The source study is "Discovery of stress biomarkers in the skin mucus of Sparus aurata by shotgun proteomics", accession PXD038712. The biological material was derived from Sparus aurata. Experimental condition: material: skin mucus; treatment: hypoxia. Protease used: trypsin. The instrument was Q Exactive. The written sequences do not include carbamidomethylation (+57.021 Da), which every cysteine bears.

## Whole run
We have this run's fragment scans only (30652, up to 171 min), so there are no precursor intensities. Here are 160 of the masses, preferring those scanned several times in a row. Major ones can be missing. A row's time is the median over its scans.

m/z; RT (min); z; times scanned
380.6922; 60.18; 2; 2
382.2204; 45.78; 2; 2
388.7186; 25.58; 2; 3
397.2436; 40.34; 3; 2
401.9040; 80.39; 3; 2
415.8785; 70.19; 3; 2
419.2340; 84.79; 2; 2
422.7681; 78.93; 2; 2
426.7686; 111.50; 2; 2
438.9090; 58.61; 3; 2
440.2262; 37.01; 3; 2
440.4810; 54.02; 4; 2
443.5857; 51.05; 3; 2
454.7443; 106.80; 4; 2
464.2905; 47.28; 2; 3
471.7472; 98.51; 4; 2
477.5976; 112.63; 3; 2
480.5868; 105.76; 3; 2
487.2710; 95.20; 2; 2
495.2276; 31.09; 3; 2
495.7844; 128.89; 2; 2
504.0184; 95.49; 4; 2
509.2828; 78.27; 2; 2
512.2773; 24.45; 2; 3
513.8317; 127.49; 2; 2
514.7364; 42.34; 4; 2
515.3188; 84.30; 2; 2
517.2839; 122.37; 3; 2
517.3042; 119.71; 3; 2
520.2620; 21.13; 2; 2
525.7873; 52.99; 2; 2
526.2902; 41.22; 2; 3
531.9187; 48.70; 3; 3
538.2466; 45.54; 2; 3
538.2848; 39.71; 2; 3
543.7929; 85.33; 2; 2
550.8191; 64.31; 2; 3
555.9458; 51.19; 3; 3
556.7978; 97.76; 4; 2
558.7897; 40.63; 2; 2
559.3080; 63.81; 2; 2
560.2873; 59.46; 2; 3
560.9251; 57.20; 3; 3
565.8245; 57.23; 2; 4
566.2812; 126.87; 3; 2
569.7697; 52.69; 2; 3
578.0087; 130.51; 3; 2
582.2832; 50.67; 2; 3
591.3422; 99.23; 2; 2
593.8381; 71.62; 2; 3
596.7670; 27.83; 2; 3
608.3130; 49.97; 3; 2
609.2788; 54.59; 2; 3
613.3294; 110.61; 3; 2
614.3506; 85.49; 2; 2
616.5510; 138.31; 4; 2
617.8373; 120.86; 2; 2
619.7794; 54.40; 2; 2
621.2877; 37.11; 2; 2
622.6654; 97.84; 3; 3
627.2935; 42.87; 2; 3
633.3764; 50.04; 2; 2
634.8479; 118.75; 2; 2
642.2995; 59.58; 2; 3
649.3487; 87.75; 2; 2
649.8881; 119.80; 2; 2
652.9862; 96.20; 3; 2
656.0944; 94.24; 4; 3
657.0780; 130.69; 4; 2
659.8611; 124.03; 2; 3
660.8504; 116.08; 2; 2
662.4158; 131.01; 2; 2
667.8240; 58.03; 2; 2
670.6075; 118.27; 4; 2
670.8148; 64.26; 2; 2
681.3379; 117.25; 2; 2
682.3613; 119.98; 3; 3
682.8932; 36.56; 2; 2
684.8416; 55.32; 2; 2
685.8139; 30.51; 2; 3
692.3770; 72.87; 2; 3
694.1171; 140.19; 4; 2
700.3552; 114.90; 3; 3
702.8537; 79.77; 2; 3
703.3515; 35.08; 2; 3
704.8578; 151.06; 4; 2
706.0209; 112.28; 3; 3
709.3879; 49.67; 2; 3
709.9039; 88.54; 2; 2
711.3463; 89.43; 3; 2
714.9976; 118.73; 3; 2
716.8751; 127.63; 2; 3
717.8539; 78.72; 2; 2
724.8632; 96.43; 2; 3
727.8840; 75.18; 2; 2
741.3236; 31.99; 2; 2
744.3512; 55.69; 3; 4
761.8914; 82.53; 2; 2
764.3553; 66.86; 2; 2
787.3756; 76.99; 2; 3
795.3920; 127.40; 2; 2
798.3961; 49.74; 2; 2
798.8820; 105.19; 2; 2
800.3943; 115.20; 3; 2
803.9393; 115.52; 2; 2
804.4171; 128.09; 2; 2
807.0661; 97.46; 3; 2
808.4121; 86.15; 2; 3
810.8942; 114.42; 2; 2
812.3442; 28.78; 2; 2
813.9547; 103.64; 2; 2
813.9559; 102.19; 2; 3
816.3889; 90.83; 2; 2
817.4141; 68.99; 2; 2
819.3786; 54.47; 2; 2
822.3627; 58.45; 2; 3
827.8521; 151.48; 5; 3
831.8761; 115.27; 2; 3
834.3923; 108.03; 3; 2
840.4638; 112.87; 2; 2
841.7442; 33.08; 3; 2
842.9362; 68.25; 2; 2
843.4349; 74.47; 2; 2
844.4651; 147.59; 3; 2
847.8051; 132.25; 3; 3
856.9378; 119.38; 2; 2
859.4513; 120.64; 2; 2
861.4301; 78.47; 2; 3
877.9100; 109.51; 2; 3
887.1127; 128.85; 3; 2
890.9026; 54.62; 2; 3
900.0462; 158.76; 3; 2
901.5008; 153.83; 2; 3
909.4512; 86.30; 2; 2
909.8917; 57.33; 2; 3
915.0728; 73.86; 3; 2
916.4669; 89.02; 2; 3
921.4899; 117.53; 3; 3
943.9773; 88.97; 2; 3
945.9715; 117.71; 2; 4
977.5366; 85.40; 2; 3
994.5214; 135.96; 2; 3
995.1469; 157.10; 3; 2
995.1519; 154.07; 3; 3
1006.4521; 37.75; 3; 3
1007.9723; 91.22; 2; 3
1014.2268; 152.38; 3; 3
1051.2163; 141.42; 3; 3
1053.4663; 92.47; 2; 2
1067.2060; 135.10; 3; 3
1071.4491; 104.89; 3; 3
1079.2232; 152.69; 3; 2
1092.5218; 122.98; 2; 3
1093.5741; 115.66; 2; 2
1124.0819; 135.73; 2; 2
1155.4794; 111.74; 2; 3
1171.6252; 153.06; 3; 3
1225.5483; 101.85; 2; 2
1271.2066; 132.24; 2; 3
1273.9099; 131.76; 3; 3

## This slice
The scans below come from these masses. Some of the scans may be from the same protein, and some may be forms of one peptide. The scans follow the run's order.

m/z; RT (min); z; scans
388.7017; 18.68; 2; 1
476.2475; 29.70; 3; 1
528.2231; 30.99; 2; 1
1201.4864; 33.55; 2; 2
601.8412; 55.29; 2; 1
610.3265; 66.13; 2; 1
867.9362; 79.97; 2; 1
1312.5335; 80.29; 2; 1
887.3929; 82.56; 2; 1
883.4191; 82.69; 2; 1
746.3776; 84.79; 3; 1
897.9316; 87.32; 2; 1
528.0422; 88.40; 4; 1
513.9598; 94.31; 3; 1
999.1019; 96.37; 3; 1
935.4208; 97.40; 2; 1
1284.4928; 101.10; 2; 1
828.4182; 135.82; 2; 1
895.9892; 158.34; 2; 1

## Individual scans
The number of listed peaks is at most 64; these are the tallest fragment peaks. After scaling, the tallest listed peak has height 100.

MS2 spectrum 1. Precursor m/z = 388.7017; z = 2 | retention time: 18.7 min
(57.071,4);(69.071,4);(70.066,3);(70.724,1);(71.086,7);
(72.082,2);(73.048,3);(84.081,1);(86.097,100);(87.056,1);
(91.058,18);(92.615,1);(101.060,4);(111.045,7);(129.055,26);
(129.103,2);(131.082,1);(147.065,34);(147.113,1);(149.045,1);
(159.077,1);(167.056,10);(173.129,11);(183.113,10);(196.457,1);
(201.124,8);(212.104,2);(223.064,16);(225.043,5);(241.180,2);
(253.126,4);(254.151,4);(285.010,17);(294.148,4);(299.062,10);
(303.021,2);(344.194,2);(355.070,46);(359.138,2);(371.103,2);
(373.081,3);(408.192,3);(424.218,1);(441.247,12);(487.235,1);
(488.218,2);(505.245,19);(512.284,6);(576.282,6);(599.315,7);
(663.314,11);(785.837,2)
Interpretation: ISAPNM[Oxidation]K - 0.99
Labelled peaks: 70.066 = P immonium, 84.081 = K-NH3 immonium, 86.097 = L/I immonium, 87.056 = N immonium, 129.103 = y1-H2O, 131.082 = int(SA-CO), 147.113 = y1, 159.077 = int(SA), 173.129 = a2, 183.113 = b2-H2O, 201.124 = b2, 212.104 = int(PN), 253.126 = y4++, 254.151 = b3-H2O, 294.148 = y2, 344.194 = y3-CH4SO, 359.138 = int(PNM[Oxidation]), 408.192 = y3, 441.247 = y4-CH4SO, 487.235 = y4-H2O, 488.218 = y4-NH3, 505.245 = y4, 512.284 = y5-CH4SO, 576.282 = y5, 599.315 = y6-CH4SO, 663.314 = y6

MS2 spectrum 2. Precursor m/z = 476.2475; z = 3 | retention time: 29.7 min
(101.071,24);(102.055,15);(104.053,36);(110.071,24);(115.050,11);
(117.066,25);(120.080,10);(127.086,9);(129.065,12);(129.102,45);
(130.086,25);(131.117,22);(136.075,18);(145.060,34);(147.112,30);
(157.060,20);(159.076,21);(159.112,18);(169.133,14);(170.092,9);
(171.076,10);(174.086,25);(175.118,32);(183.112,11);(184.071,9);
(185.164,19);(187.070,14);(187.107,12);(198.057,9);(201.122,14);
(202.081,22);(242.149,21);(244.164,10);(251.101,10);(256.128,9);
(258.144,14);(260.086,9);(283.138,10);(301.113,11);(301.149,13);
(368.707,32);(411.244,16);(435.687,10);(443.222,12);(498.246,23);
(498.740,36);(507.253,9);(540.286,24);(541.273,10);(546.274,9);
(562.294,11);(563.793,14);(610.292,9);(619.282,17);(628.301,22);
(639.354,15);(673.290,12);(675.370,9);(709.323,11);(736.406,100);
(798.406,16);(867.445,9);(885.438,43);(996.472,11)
Interpretation: NSVLQSGLSHQEK - 0.99
Labelled peaks: 101.071 = Q immonium, 102.055 = E immonium, 110.071 = H immonium, 129.102 = y1-H2O, 130.086 = y1-NH3, 147.112 = y1, 174.086 = a2, 184.071 = b2-H2O, 202.081 = b2, 258.144 = y2-H2O, 283.138 = b3-H2O, 301.149 = b3, 443.222 = y8++, 498.246 = y9-H2O++, 498.740 = y9-NH3++, 507.253 = y9++, 541.273 = y4, 563.793 = y10++, 610.292 = y5-H2O, 628.301 = y5, 798.406 = y7, 885.438 = y8, 996.472 = y9-NH3
Probably co-isolated: SGDGENMPVEHVR/3 at m/z 476.22, with 145.060 = b2, 175.118 = y1, 260.086 = b3, 411.244 = y3, 540.286 = y4, 639.354 = y5, 736.406 = y6, 867.445 = y7

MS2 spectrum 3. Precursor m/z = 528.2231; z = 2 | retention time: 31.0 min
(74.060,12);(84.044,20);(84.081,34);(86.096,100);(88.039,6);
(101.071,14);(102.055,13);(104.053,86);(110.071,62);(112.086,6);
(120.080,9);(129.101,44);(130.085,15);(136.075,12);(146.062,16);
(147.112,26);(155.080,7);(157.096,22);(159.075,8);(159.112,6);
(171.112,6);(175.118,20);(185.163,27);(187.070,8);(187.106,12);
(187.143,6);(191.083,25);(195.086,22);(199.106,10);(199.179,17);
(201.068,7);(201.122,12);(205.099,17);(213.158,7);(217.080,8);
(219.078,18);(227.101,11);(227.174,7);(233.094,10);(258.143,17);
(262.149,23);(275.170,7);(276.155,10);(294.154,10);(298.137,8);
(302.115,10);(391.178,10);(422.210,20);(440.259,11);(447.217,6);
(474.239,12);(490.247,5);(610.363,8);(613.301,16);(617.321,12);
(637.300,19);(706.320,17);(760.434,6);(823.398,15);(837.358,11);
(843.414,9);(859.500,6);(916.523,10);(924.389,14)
Interpretation: MSMSEVDEK - 0.99
Labelled peaks: 84.044 = E-H2O immonium, 84.081 = K-NH3 immonium, 88.039 = D immonium, 102.055 = E immonium, 104.053 = M immonium, 129.101 = y1-H2O, 130.085 = y1-NH3, 147.112 = y1, 191.083 = a2, 201.068 = b2-H2O, 219.078 = b2, 258.143 = y2-H2O, 276.155 = y2, 391.178 = y3, 490.247 = y4, 706.320 = y6, 837.358 = y7, 924.389 = y8

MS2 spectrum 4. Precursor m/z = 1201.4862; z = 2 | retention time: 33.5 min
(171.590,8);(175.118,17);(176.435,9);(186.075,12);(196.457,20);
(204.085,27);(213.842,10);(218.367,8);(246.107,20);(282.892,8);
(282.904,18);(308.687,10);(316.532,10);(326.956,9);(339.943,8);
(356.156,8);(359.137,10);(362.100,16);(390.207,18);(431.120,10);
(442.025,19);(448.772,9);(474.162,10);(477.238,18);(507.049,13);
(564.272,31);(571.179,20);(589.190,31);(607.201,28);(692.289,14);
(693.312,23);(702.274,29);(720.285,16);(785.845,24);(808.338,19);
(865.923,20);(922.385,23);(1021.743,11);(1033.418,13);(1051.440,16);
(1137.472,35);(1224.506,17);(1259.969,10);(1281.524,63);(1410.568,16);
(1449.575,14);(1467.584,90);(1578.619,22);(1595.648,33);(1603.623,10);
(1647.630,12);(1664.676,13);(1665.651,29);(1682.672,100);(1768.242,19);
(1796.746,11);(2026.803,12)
Interpretation: SGTMDDISQGEGSSQNDESSSQR - 0.99
Labelled peaks: 175.118 = y1, 246.107 = b3, 359.137 = b4-H2O, 362.100 = int(MDD), 390.207 = y3, 474.162 = b5-H2O, 477.238 = y4, 564.272 = y5, 589.190 = b6-H2O, 607.201 = b6, 692.289 = a7, 693.312 = y6, 702.274 = b7-H2O, 720.285 = b7, 808.338 = y7, 922.385 = y8, 1033.418 = y9-NH3, 1137.472 = y10, 1224.506 = y11, 1281.524 = y12, 1410.568 = y13, 1449.575 = y14-H2O, 1467.584 = y14, 1578.619 = y15-NH3, 1595.648 = y15, 1664.676 = y16-H2O, 1665.651 = y16-NH3, 1682.672 = y16

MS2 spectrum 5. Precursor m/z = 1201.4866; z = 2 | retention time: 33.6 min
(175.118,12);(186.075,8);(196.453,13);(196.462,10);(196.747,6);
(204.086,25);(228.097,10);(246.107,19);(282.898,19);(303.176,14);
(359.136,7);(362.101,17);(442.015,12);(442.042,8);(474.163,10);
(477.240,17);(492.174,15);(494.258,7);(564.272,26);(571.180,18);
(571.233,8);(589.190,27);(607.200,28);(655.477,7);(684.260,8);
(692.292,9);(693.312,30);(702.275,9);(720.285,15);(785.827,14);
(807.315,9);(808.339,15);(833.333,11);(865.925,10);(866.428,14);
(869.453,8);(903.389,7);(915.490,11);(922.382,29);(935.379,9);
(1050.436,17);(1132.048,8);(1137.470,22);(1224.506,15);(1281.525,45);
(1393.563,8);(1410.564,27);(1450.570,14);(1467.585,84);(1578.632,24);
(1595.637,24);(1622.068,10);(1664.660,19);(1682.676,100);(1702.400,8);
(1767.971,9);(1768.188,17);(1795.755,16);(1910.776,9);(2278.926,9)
Same precursor as scan 4 and at about the same time. Shared peaks include that scan's y8, y10, y11, y12, y13, y14, y15 and y16.
Interpretation: SGTMDDISQGEGSSQNDESSSQR - 0.99
Labelled peaks: 175.118 = y1, 228.097 = b3-H2O, 246.107 = b3, 303.176 = y2, 359.136 = b4-H2O, 362.101 = int(MDD), 474.163 = b5-H2O, 477.240 = y4, 492.174 = b5, 564.272 = y5, 589.190 = b6-H2O, 607.200 = b6, 692.292 = a7, 693.312 = y6, 702.275 = b7-H2O, 720.285 = b7, 807.315 = b8, 808.339 = y7, 833.333 = y16-NH3++, 922.382 = y8, 935.379 = b9, 1050.436 = y9, 1137.470 = y10, 1224.506 = y11, 1281.525 = y12, 1410.564 = y13, 1450.570 = y14-NH3, 1467.585 = y14, 1578.632 = y15-NH3, 1595.637 = y15, 1664.660 = y16-H2O, 1682.676 = y16, 1795.755 = y17, 1910.776 = y18

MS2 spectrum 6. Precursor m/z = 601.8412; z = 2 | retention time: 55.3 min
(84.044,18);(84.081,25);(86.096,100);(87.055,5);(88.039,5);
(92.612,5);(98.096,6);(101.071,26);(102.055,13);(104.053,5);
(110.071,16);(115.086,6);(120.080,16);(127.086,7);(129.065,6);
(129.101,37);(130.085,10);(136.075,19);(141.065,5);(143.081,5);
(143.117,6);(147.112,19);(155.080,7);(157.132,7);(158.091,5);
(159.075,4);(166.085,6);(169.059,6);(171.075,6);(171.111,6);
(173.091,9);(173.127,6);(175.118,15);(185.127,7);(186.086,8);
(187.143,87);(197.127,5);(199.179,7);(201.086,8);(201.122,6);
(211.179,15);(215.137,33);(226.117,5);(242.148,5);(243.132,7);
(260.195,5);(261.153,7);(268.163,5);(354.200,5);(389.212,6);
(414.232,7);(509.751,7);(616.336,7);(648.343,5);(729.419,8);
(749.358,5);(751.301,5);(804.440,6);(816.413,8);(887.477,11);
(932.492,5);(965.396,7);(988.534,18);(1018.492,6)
Interpretation: TLTGTLNLQNK - 0.99
Labelled peaks: 84.044 = Q-NH3 immonium, 84.081 = K-NH3 immonium, 86.096 = L/I immonium, 87.055 = N immonium, 101.071 = Q immonium, 129.101 = y1-H2O, 130.085 = y1-NH3, 141.065 = int(TG-H2O), 147.112 = y1, 159.075 = int(TG), 187.143 = a2, 197.127 = b2-H2O, 215.137 = b2, 242.148 = int(LQ), 261.153 = y2, 389.212 = y3, 616.336 = y5, 729.419 = y6, 988.534 = y9

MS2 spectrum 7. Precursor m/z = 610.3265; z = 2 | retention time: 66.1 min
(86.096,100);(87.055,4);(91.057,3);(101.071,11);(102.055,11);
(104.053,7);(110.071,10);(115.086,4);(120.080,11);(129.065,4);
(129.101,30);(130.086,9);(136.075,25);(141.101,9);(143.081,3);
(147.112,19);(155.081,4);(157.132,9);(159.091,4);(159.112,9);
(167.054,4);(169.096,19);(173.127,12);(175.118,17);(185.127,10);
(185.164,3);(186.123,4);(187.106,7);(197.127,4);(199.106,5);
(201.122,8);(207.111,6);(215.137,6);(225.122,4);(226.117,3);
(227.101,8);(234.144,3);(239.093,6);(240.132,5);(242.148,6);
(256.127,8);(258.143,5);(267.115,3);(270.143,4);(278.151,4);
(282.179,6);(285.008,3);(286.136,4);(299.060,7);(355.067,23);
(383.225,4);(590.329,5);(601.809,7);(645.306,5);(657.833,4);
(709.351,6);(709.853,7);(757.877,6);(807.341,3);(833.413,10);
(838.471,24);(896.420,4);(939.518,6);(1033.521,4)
Interpretation: VSSINEALQMK - 0.90
Labelled peaks: 86.096 = L/I immonium, 87.055 = N immonium, 101.071 = Q immonium, 102.055 = E immonium, 104.053 = M immonium, 129.101 = y1-H2O, 130.086 = y1-NH3, 147.112 = y1, 159.112 = a2, 169.096 = b2-H2O, 187.106 = b2, 256.127 = b3-H2O, 278.151 = y2, 590.329 = y5, 601.809 = p-NH3++, 833.413 = y7, 1033.521 = y9

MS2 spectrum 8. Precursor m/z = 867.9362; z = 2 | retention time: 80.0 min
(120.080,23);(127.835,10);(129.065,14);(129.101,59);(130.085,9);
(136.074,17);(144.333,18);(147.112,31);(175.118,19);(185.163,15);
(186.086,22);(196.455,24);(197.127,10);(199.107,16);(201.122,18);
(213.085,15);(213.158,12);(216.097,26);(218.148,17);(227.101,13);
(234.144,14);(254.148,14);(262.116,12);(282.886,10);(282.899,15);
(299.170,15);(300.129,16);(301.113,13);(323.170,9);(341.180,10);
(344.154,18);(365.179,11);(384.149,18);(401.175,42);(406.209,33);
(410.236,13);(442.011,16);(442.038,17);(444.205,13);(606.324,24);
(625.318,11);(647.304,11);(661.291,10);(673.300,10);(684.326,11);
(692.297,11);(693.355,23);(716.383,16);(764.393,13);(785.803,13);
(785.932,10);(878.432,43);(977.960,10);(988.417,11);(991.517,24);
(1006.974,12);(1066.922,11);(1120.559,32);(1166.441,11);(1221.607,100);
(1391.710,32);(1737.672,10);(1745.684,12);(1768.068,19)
Interpretation: TNQGITEINASSIGMAK - 0.99
Labelled peaks: 129.101 = y1-H2O, 130.085 = y1-NH3, 147.112 = y1, 186.086 = int(QG), 201.122 = y2-NH3, 216.097 = b2, 218.148 = y2, 299.170 = int(QGI), 300.129 = int(NQG), 344.154 = b3, 384.149 = b4-NH3, 401.175 = b4, 406.209 = y4, 606.324 = y6, 693.355 = y7, 764.393 = y8, 878.432 = y9, 991.517 = y10, 1120.559 = y11, 1221.607 = y12, 1391.710 = y14

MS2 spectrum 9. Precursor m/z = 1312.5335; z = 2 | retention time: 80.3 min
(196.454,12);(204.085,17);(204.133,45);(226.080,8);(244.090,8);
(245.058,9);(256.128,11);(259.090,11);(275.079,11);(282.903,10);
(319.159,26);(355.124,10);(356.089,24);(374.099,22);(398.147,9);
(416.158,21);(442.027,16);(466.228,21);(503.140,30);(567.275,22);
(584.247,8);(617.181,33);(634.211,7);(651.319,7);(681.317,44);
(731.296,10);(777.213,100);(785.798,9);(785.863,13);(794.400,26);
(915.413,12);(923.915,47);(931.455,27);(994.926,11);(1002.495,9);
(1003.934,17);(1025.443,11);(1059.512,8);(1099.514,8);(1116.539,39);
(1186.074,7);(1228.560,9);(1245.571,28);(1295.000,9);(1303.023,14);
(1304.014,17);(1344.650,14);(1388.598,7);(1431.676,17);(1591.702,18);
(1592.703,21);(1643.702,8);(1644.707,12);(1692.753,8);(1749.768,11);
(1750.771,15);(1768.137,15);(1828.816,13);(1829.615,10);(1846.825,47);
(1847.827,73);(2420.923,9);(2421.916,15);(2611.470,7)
Interpretation: no peptide assigned

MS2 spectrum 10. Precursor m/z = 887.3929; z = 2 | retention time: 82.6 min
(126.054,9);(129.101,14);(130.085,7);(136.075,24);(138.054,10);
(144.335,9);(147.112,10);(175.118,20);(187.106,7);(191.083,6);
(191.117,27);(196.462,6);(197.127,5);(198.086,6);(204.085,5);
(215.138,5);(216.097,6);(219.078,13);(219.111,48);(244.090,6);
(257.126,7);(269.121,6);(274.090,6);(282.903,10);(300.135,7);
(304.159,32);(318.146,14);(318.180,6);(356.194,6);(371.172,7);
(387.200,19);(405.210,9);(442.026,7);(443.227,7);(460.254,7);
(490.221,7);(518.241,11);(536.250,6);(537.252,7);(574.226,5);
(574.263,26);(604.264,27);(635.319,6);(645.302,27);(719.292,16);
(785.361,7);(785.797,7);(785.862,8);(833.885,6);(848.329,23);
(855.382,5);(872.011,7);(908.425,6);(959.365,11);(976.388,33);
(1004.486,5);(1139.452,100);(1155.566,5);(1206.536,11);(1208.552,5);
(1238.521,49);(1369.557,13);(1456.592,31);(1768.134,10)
Interpretation: AFVSMVYQEDNGEER - 0.99
Labelled peaks: 136.075 = Y immonium, 175.118 = y1, 187.106 = int(VS), 191.083 = int(SM-CO), 191.117 = a2, 219.078 = int(SM), 219.111 = b2, 300.135 = int(VSM-H2O), 304.159 = y2, 318.146 = int(VSM), 318.180 = b3, 387.200 = b4-H2O, 405.210 = b4, 490.221 = y4, 518.241 = b5-H2O, 536.250 = b5, 604.264 = y5, 635.319 = b6, 719.292 = y6, 848.329 = y7, 908.425 = b8-H2O, 959.365 = y8-NH3, 976.388 = y8, 1139.452 = y9, 1238.521 = y10, 1369.557 = y11, 1456.592 = y12

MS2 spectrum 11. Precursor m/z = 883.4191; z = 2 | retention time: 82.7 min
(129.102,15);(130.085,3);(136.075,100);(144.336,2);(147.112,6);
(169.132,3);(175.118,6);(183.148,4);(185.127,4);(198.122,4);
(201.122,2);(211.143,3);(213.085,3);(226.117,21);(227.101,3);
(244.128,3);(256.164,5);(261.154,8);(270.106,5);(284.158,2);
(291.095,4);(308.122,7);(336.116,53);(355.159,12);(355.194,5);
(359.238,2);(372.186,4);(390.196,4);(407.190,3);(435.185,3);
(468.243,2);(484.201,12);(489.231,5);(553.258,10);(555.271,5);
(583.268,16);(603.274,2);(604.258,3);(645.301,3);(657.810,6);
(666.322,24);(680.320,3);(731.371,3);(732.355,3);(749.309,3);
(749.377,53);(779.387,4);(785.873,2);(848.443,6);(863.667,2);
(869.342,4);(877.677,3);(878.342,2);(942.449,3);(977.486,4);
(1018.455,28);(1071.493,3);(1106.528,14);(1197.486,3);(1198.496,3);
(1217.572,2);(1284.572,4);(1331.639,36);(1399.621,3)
Interpretation: DGYVPQEEVPVYENK - 0.99
Labelled peaks: 129.102 = y1-H2O, 130.085 = y1-NH3, 136.075 = Y immonium, 147.112 = y1, 198.122 = int(PQ-CO), 226.117 = int(PQ), 244.128 = y2-NH3, 261.154 = y2, 308.122 = a3, 336.116 = b3, 355.159 = int(PQE), 372.186 = y3-H2O, 390.196 = y3, 407.190 = a4, 435.185 = b4, 484.201 = int(PQEE), 489.231 = int(PVYE), 553.258 = y4, 583.268 = int(PQEEV), 603.274 = int(PVYEN), 657.810 = y11-NH3++, 666.322 = y11++, 680.320 = int(PQEEVP), 731.371 = y6-H2O, 732.355 = y6-NH3, 749.377 = y6, 848.443 = y7, 977.486 = y8, 1106.528 = y9, 1331.639 = y11

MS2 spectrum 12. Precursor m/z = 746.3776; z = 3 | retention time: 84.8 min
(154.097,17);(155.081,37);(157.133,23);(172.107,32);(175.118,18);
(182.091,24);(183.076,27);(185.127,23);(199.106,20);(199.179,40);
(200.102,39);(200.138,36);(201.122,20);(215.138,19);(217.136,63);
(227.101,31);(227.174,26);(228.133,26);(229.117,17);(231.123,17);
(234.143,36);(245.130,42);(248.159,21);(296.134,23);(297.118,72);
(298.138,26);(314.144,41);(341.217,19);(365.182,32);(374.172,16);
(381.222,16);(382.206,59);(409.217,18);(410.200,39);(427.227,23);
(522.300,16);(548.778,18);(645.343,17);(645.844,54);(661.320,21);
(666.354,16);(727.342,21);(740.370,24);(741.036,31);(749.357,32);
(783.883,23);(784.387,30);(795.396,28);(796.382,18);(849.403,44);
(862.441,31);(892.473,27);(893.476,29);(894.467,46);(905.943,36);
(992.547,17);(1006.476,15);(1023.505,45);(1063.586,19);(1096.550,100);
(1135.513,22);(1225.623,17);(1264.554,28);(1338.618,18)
Interpretation: QANIIMLDQNPHIQQQMSK - 0.99
Labelled peaks: 172.107 = a2, 182.091 = b2-H2O, 183.076 = b2-NH3, 199.179 = int(II-CO), 200.102 = b2, 200.138 = int(NI-CO), 201.122 = int(LD-CO), 217.136 = int(IM-CO), 227.174 = int(II), 228.133 = int(NI), 229.117 = int(LD), 234.143 = y2, 245.130 = int(IM), 296.134 = b3-H2O, 297.118 = b3-NH3, 314.144 = b3, 341.217 = int(NII), 365.182 = y3, 409.217 = b4-H2O, 410.200 = b4-NH3, 427.227 = b4, 522.300 = b5-H2O, 548.778 = y9++, 661.320 = y11-NH3++, 727.342 = y12++, 740.370 = p-H2O+++, 749.357 = y6, 783.883 = y13++, 784.387 = y13++ iso1, 849.403 = y14++, 862.441 = y7, 905.943 = y15++, 1096.550 = y9

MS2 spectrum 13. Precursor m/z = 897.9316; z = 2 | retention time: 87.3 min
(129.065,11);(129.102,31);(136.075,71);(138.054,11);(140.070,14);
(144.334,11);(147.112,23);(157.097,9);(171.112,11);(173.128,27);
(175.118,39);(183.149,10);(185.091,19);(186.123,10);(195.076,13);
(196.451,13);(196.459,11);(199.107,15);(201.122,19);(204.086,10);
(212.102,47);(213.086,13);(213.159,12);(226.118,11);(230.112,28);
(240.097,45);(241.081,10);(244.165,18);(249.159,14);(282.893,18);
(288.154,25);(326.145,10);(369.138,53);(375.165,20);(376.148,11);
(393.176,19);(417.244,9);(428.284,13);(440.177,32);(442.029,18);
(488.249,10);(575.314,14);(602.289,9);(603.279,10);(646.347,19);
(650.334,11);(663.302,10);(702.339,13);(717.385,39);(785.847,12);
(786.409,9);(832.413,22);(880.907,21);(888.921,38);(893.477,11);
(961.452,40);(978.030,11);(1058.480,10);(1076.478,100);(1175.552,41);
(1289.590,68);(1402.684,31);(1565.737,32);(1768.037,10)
Interpretation: QTYLNVDEDAAGTLER - 0.99
Labelled peaks: 129.065 = int(AG), 136.075 = Y immonium, 175.118 = y1, 212.102 = b2-H2O, 213.086 = b2-NH3, 230.112 = b2, 375.165 = b3-H2O, 376.148 = b3-NH3, 393.176 = b3, 417.244 = y3, 488.249 = b4-H2O, 575.314 = y5, 602.289 = b5-H2O, 603.279 = b5-NH3, 646.347 = y6, 702.339 = b6-NH3, 717.385 = y7, 832.413 = y8, 888.921 = p-H2O++, 961.452 = y9, 1058.480 = y10-H2O, 1076.478 = y10, 1175.552 = y11, 1289.590 = y12, 1402.684 = y13, 1565.737 = y14

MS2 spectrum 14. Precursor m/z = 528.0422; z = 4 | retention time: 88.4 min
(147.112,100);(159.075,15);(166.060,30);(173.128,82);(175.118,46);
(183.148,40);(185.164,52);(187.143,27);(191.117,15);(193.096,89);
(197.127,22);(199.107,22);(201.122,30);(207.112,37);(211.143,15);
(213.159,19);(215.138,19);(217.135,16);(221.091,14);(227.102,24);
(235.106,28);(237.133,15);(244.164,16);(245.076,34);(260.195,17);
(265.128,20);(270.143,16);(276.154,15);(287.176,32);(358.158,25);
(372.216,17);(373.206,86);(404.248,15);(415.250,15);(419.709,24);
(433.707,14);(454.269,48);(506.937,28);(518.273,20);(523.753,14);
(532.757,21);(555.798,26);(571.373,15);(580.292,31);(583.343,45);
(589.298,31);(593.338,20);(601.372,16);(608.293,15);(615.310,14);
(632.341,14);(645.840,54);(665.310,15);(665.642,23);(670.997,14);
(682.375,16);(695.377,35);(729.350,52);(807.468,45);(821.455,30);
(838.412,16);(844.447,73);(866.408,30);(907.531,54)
Interpretation: SRLEENHPTLIVHPLPEK - 0.99
Labelled peaks: 147.112 = y1, 276.154 = y2, 373.206 = y3, 415.250 = y11+++, 433.707 = b7++, 523.753 = b9-H2O++, 532.757 = b9++, 580.292 = b10-H2O++, 583.343 = y5, 589.298 = b10++, 615.310 = b5, 645.840 = b11++, 695.377 = b12++, 729.350 = b6, 838.412 = a7, 866.408 = b7

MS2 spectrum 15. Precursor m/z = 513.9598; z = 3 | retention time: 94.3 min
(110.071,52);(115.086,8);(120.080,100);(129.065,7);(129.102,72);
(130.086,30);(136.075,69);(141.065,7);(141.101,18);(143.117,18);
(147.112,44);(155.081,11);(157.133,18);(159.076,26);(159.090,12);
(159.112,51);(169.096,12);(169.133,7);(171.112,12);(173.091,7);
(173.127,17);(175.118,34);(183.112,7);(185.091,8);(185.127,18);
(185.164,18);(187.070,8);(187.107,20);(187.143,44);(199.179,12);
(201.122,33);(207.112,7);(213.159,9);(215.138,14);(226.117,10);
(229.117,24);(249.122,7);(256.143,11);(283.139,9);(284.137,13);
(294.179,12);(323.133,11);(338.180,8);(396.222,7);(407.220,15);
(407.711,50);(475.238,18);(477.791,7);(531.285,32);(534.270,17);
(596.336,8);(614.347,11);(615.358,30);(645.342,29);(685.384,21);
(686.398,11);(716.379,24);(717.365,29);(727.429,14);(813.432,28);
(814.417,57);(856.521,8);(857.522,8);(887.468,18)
Interpretation: KGDLISLPAGIYHR - 0.90
Labelled peaks: 110.071 = H immonium, 136.075 = Y immonium, 169.096 = b2-NH3, 175.118 = y1, 226.117 = int(PAG), 283.139 = b3-H2O, 396.222 = b4-H2O, 407.220 = y7++, 475.238 = y3, 596.336 = b6-H2O, 614.347 = b6, 645.342 = y5, 716.379 = y6, 727.429 = b7, 813.432 = y7

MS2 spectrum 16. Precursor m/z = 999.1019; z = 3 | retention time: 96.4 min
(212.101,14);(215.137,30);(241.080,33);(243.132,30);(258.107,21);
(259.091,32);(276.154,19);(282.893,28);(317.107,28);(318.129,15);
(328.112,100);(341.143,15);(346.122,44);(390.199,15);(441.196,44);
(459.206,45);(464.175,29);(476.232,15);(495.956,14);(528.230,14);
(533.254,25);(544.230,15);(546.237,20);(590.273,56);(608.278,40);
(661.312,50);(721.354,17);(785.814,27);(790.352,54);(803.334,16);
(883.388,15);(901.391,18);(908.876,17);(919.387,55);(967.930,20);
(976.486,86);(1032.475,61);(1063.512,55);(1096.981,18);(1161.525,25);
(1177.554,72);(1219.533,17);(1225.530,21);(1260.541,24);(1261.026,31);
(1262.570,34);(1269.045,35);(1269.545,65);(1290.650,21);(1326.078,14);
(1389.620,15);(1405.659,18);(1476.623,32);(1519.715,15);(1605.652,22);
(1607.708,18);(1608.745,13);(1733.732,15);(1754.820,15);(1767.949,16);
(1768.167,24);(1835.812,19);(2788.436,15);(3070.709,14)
Interpretation: [Acetyl]-SESLSCVEQREEEQTELEEAGGAEEK - 0.99
Labelled peaks: 215.137 = int(EL-CO), 241.080 = b2-H2O, 243.132 = int(EL), 258.107 = int(EQ), 259.091 = b2, 276.154 = y2, 318.129 = a3, 328.112 = b3-H2O, 346.122 = b3, 441.196 = b4-H2O, 459.206 = b4, 476.232 = y4, 528.230 = b5-H2O, 533.254 = y5, 544.230 = int(REEE), 546.237 = b5, 590.273 = y6, 661.312 = y7, 790.352 = y8, 803.334 = b13++, 901.391 = y9-H2O, 908.876 = b15-H2O++, 919.387 = y9, 1032.475 = y10, 1161.525 = y11, 1225.530 = y21++, 1260.541 = b22++, 1262.570 = y12, 1269.045 = y22++, 1269.545 = y22++ iso1, 1476.623 = b12, 1605.652 = b13, 1733.732 = b14

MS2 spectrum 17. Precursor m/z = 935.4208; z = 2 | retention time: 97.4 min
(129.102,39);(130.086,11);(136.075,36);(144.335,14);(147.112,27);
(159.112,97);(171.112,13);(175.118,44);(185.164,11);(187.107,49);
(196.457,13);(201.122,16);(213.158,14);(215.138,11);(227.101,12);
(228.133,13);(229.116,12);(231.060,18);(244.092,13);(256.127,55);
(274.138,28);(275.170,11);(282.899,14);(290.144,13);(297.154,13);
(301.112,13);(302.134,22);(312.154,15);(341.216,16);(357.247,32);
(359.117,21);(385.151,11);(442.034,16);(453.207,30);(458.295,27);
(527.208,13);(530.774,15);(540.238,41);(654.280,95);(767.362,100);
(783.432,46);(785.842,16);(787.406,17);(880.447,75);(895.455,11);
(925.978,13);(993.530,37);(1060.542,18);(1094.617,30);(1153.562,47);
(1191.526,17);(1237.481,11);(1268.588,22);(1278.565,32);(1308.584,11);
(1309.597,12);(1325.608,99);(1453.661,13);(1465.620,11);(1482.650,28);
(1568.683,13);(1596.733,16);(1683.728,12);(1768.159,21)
Interpretation: SVDDQGDCLLLNSYDR - 0.99
Labelled peaks: 136.075 = Y immonium, 159.112 = a2, 175.118 = y1, 187.107 = b2, 228.133 = int(LN), 231.060 = int(DD), 244.092 = int(DQ), 274.138 = a3, 290.144 = y2, 301.112 = int(DQG), 302.134 = b3, 341.216 = int(LLN), 359.117 = int(DDQ), 453.207 = y3, 527.208 = b5-H2O, 540.238 = y4, 654.280 = y5, 767.362 = y6, 880.447 = y7, 993.530 = y8, 1153.562 = y9, 1268.588 = y10, 1308.584 = y11-NH3, 1309.597 = y11-NH3 iso1, 1325.608 = y11, 1453.661 = y12, 1568.683 = y13, 1683.728 = y14

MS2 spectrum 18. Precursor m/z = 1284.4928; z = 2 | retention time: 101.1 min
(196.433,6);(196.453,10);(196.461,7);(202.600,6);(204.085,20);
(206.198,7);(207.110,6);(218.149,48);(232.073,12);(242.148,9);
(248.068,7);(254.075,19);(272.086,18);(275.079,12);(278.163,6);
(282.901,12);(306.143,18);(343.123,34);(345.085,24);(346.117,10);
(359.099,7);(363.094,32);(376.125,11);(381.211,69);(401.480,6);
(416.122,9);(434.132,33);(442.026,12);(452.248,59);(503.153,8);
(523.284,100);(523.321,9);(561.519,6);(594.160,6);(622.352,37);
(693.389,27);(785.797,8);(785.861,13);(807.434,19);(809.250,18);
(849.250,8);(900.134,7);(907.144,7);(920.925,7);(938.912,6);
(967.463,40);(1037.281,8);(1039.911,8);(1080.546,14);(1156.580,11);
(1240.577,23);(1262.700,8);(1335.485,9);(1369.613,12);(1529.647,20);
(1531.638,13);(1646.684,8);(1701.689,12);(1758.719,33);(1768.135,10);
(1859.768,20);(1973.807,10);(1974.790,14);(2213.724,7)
Interpretation: DSCACNTGGDCECLCNAVAAYAK as its M+1 isotope - 0.90
Labelled peaks: 218.149 = y2, 232.073 = int(CA), 242.148 = int(AVA), 248.068 = int(SC), 275.079 = int(CN), 306.143 = int(AAY), 345.085 = b3-H2O, 346.117 = int(ACN), 363.094 = b3, 376.125 = int(CNT), 381.211 = y3, 416.122 = b4-H2O, 434.132 = b4, 452.248 = y4, 523.284 = y5, 594.160 = b5, 622.352 = y6, 693.389 = y7, 807.434 = y8, 809.250 = b7, 849.250 = b8-NH3, 967.463 = y9, 1080.546 = y10, 1240.577 = y11, 1369.613 = y12, 1529.647 = y13, 1701.689 = y15, 1758.719 = y16, 1859.768 = y17, 1973.807 = y18

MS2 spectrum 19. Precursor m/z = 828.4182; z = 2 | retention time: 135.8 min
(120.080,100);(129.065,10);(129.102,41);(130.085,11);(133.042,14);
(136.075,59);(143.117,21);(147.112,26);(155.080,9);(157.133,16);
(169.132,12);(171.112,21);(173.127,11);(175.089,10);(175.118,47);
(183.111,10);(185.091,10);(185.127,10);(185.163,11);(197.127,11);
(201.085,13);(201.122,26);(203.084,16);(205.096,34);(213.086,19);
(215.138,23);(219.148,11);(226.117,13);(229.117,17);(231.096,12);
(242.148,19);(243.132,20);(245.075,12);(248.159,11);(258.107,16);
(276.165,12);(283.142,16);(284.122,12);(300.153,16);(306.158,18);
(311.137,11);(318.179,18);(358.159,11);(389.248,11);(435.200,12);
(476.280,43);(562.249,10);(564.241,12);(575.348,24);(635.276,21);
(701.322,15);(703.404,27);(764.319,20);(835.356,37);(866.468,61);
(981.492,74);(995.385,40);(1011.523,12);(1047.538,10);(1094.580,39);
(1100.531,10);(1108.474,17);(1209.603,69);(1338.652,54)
Interpretation: FGIEDLDYQVSLTR - 0.99
Labelled peaks: 120.080 = F immonium, 136.075 = Y immonium, 143.117 = int(GI-CO), 171.112 = int(GI), 173.127 = int(SL-CO), 175.118 = y1, 183.111 = int(SL-H2O), 197.127 = int(LT-H2O), 201.122 = int(SL), 205.096 = b2, 215.138 = int(LT), 229.117 = int(DL), 243.132 = int(IE), 245.075 = int(ED), 276.165 = y2, 300.153 = int(GIE), 318.179 = b3, 358.159 = int(IED), 389.248 = y3, 476.280 = y4, 562.249 = b5, 575.348 = y5, 703.404 = y6, 866.468 = y7, 981.492 = y8, 1094.580 = y9, 1209.603 = y10, 1338.652 = y11

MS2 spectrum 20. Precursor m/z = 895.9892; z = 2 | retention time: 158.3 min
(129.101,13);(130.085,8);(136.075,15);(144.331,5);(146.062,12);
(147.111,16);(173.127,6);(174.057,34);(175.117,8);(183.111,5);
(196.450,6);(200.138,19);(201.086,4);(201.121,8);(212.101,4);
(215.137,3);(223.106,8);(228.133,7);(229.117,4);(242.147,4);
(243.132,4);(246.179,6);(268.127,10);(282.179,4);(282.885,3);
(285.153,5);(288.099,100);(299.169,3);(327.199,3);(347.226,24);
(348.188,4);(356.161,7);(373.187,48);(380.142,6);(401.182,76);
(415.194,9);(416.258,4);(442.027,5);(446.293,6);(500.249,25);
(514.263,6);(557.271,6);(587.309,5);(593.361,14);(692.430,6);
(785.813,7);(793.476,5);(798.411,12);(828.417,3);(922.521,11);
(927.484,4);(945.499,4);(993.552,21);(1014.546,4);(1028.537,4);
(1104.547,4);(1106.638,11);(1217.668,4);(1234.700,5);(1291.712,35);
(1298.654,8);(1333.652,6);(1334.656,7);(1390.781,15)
Interpretation: [Acetyl]-MNIVGQLAETVFVTVK - 0.99
Labelled peaks: 129.101 = y1-H2O, 130.085 = y1-NH3, 146.062 = a1, 147.111 = y1, 173.127 = int(TV-CO), 174.057 = b1, 183.111 = int(TV-H2O), 200.138 = int(NI-CO), 201.086 = int(AE), 201.121 = int(TV), 228.133 = int(NI), 242.147 = int(QL), 246.179 = y2, 285.153 = int(VGQ), 288.099 = b2, 299.169 = int(GQL), 327.199 = int(NIV), 347.226 = y3, 348.188 = int(TVF), 373.187 = a3, 401.182 = b3, 446.293 = y4, 500.249 = b4, 557.271 = b5, 593.361 = y5, 692.430 = y6, 793.476 = y7, 798.411 = b7, 922.521 = y8, 993.552 = y9, 1106.638 = y10, 1217.668 = y11-NH3, 1234.700 = y11, 1291.712 = y12, 1390.781 = y13

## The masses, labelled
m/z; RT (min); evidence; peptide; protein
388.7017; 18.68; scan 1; ISAPNM[Oxidation]K; SMC1A
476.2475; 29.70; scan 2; NSVLQSGLSHQEK; AMPD3
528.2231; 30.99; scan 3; MSMSEVDEK; AMPD3
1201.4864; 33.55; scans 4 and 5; SGTMDDISQGEGSSQNDESSSQR; SMC1A
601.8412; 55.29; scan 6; TLTGTLNLQNK; WDR11
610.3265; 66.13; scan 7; VSSINEALQMK; CUL7
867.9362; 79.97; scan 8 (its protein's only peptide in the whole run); TNQGITEINASSIGMAK; phka1a (rests on one peptide)
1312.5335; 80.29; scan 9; unlabelled; -
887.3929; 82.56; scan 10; AFVSMVYQEDNGEER; SMC1A
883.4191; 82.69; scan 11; DGYVPQEEVPVYENK; PYM1
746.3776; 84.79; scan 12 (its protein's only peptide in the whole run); QANIIMLDQNPHIQQQMSK; Metalloendopeptidase (A0A671WIS2) (rests on one peptide)
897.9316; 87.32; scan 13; QTYLNVDEDAAGTLER; CUL7
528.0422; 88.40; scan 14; SRLEENHPTLIVHPLPEK; SNX7
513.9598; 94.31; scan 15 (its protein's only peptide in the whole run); KGDLISLPAGIYHR; ADI1 (rests on one peptide)
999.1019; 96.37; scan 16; [Acetyl]-SESLSCVEQREEEQTELEEAGGAEEK; SMARCA1
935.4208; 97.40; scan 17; SVDDQGDCLLLNSYDR; PIP4K2C
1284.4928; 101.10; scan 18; DSCACNTGGDCECLCNAVAAYAK as its M+1 isotope; VWFD domain-containing protein (A0A671UB16)
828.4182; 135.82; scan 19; FGIEDLDYQVSLTR; PIP4K2C
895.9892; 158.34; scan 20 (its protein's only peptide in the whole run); [Acetyl]-MNIVGQLAETVFVTVK; LPIN3 (rests on one peptide)

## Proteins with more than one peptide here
- Scans 1, 4, 5 and 10: 3 peptides of Structural maintenance of chromosomes protein (SMC1A, A0A671XB76). These scans cover residues 78-92, 944-966 and 1019-1025 of its 1231 residues.
- Scans 2 and 3: 2 peptides of AMP deaminase (AMPD3, A0A671TUS2). These scans cover residues 24-32 and 705-717 of its 782 residues.
- Scans 7 and 13: 2 peptides of Cullin 7 (CUL7, A0A671YEL9). These scans cover residues 1967-1982 and 2439-2449 of its 2654 residues.
- Scans 17 and 19: 2 peptides of Phosphatidylinositol 5-phosphate 4-kinase type-2 gamma (PIP4K2C, A0A671VAG0). These scans cover residues 110-123 and 129-144 of its 427 residues.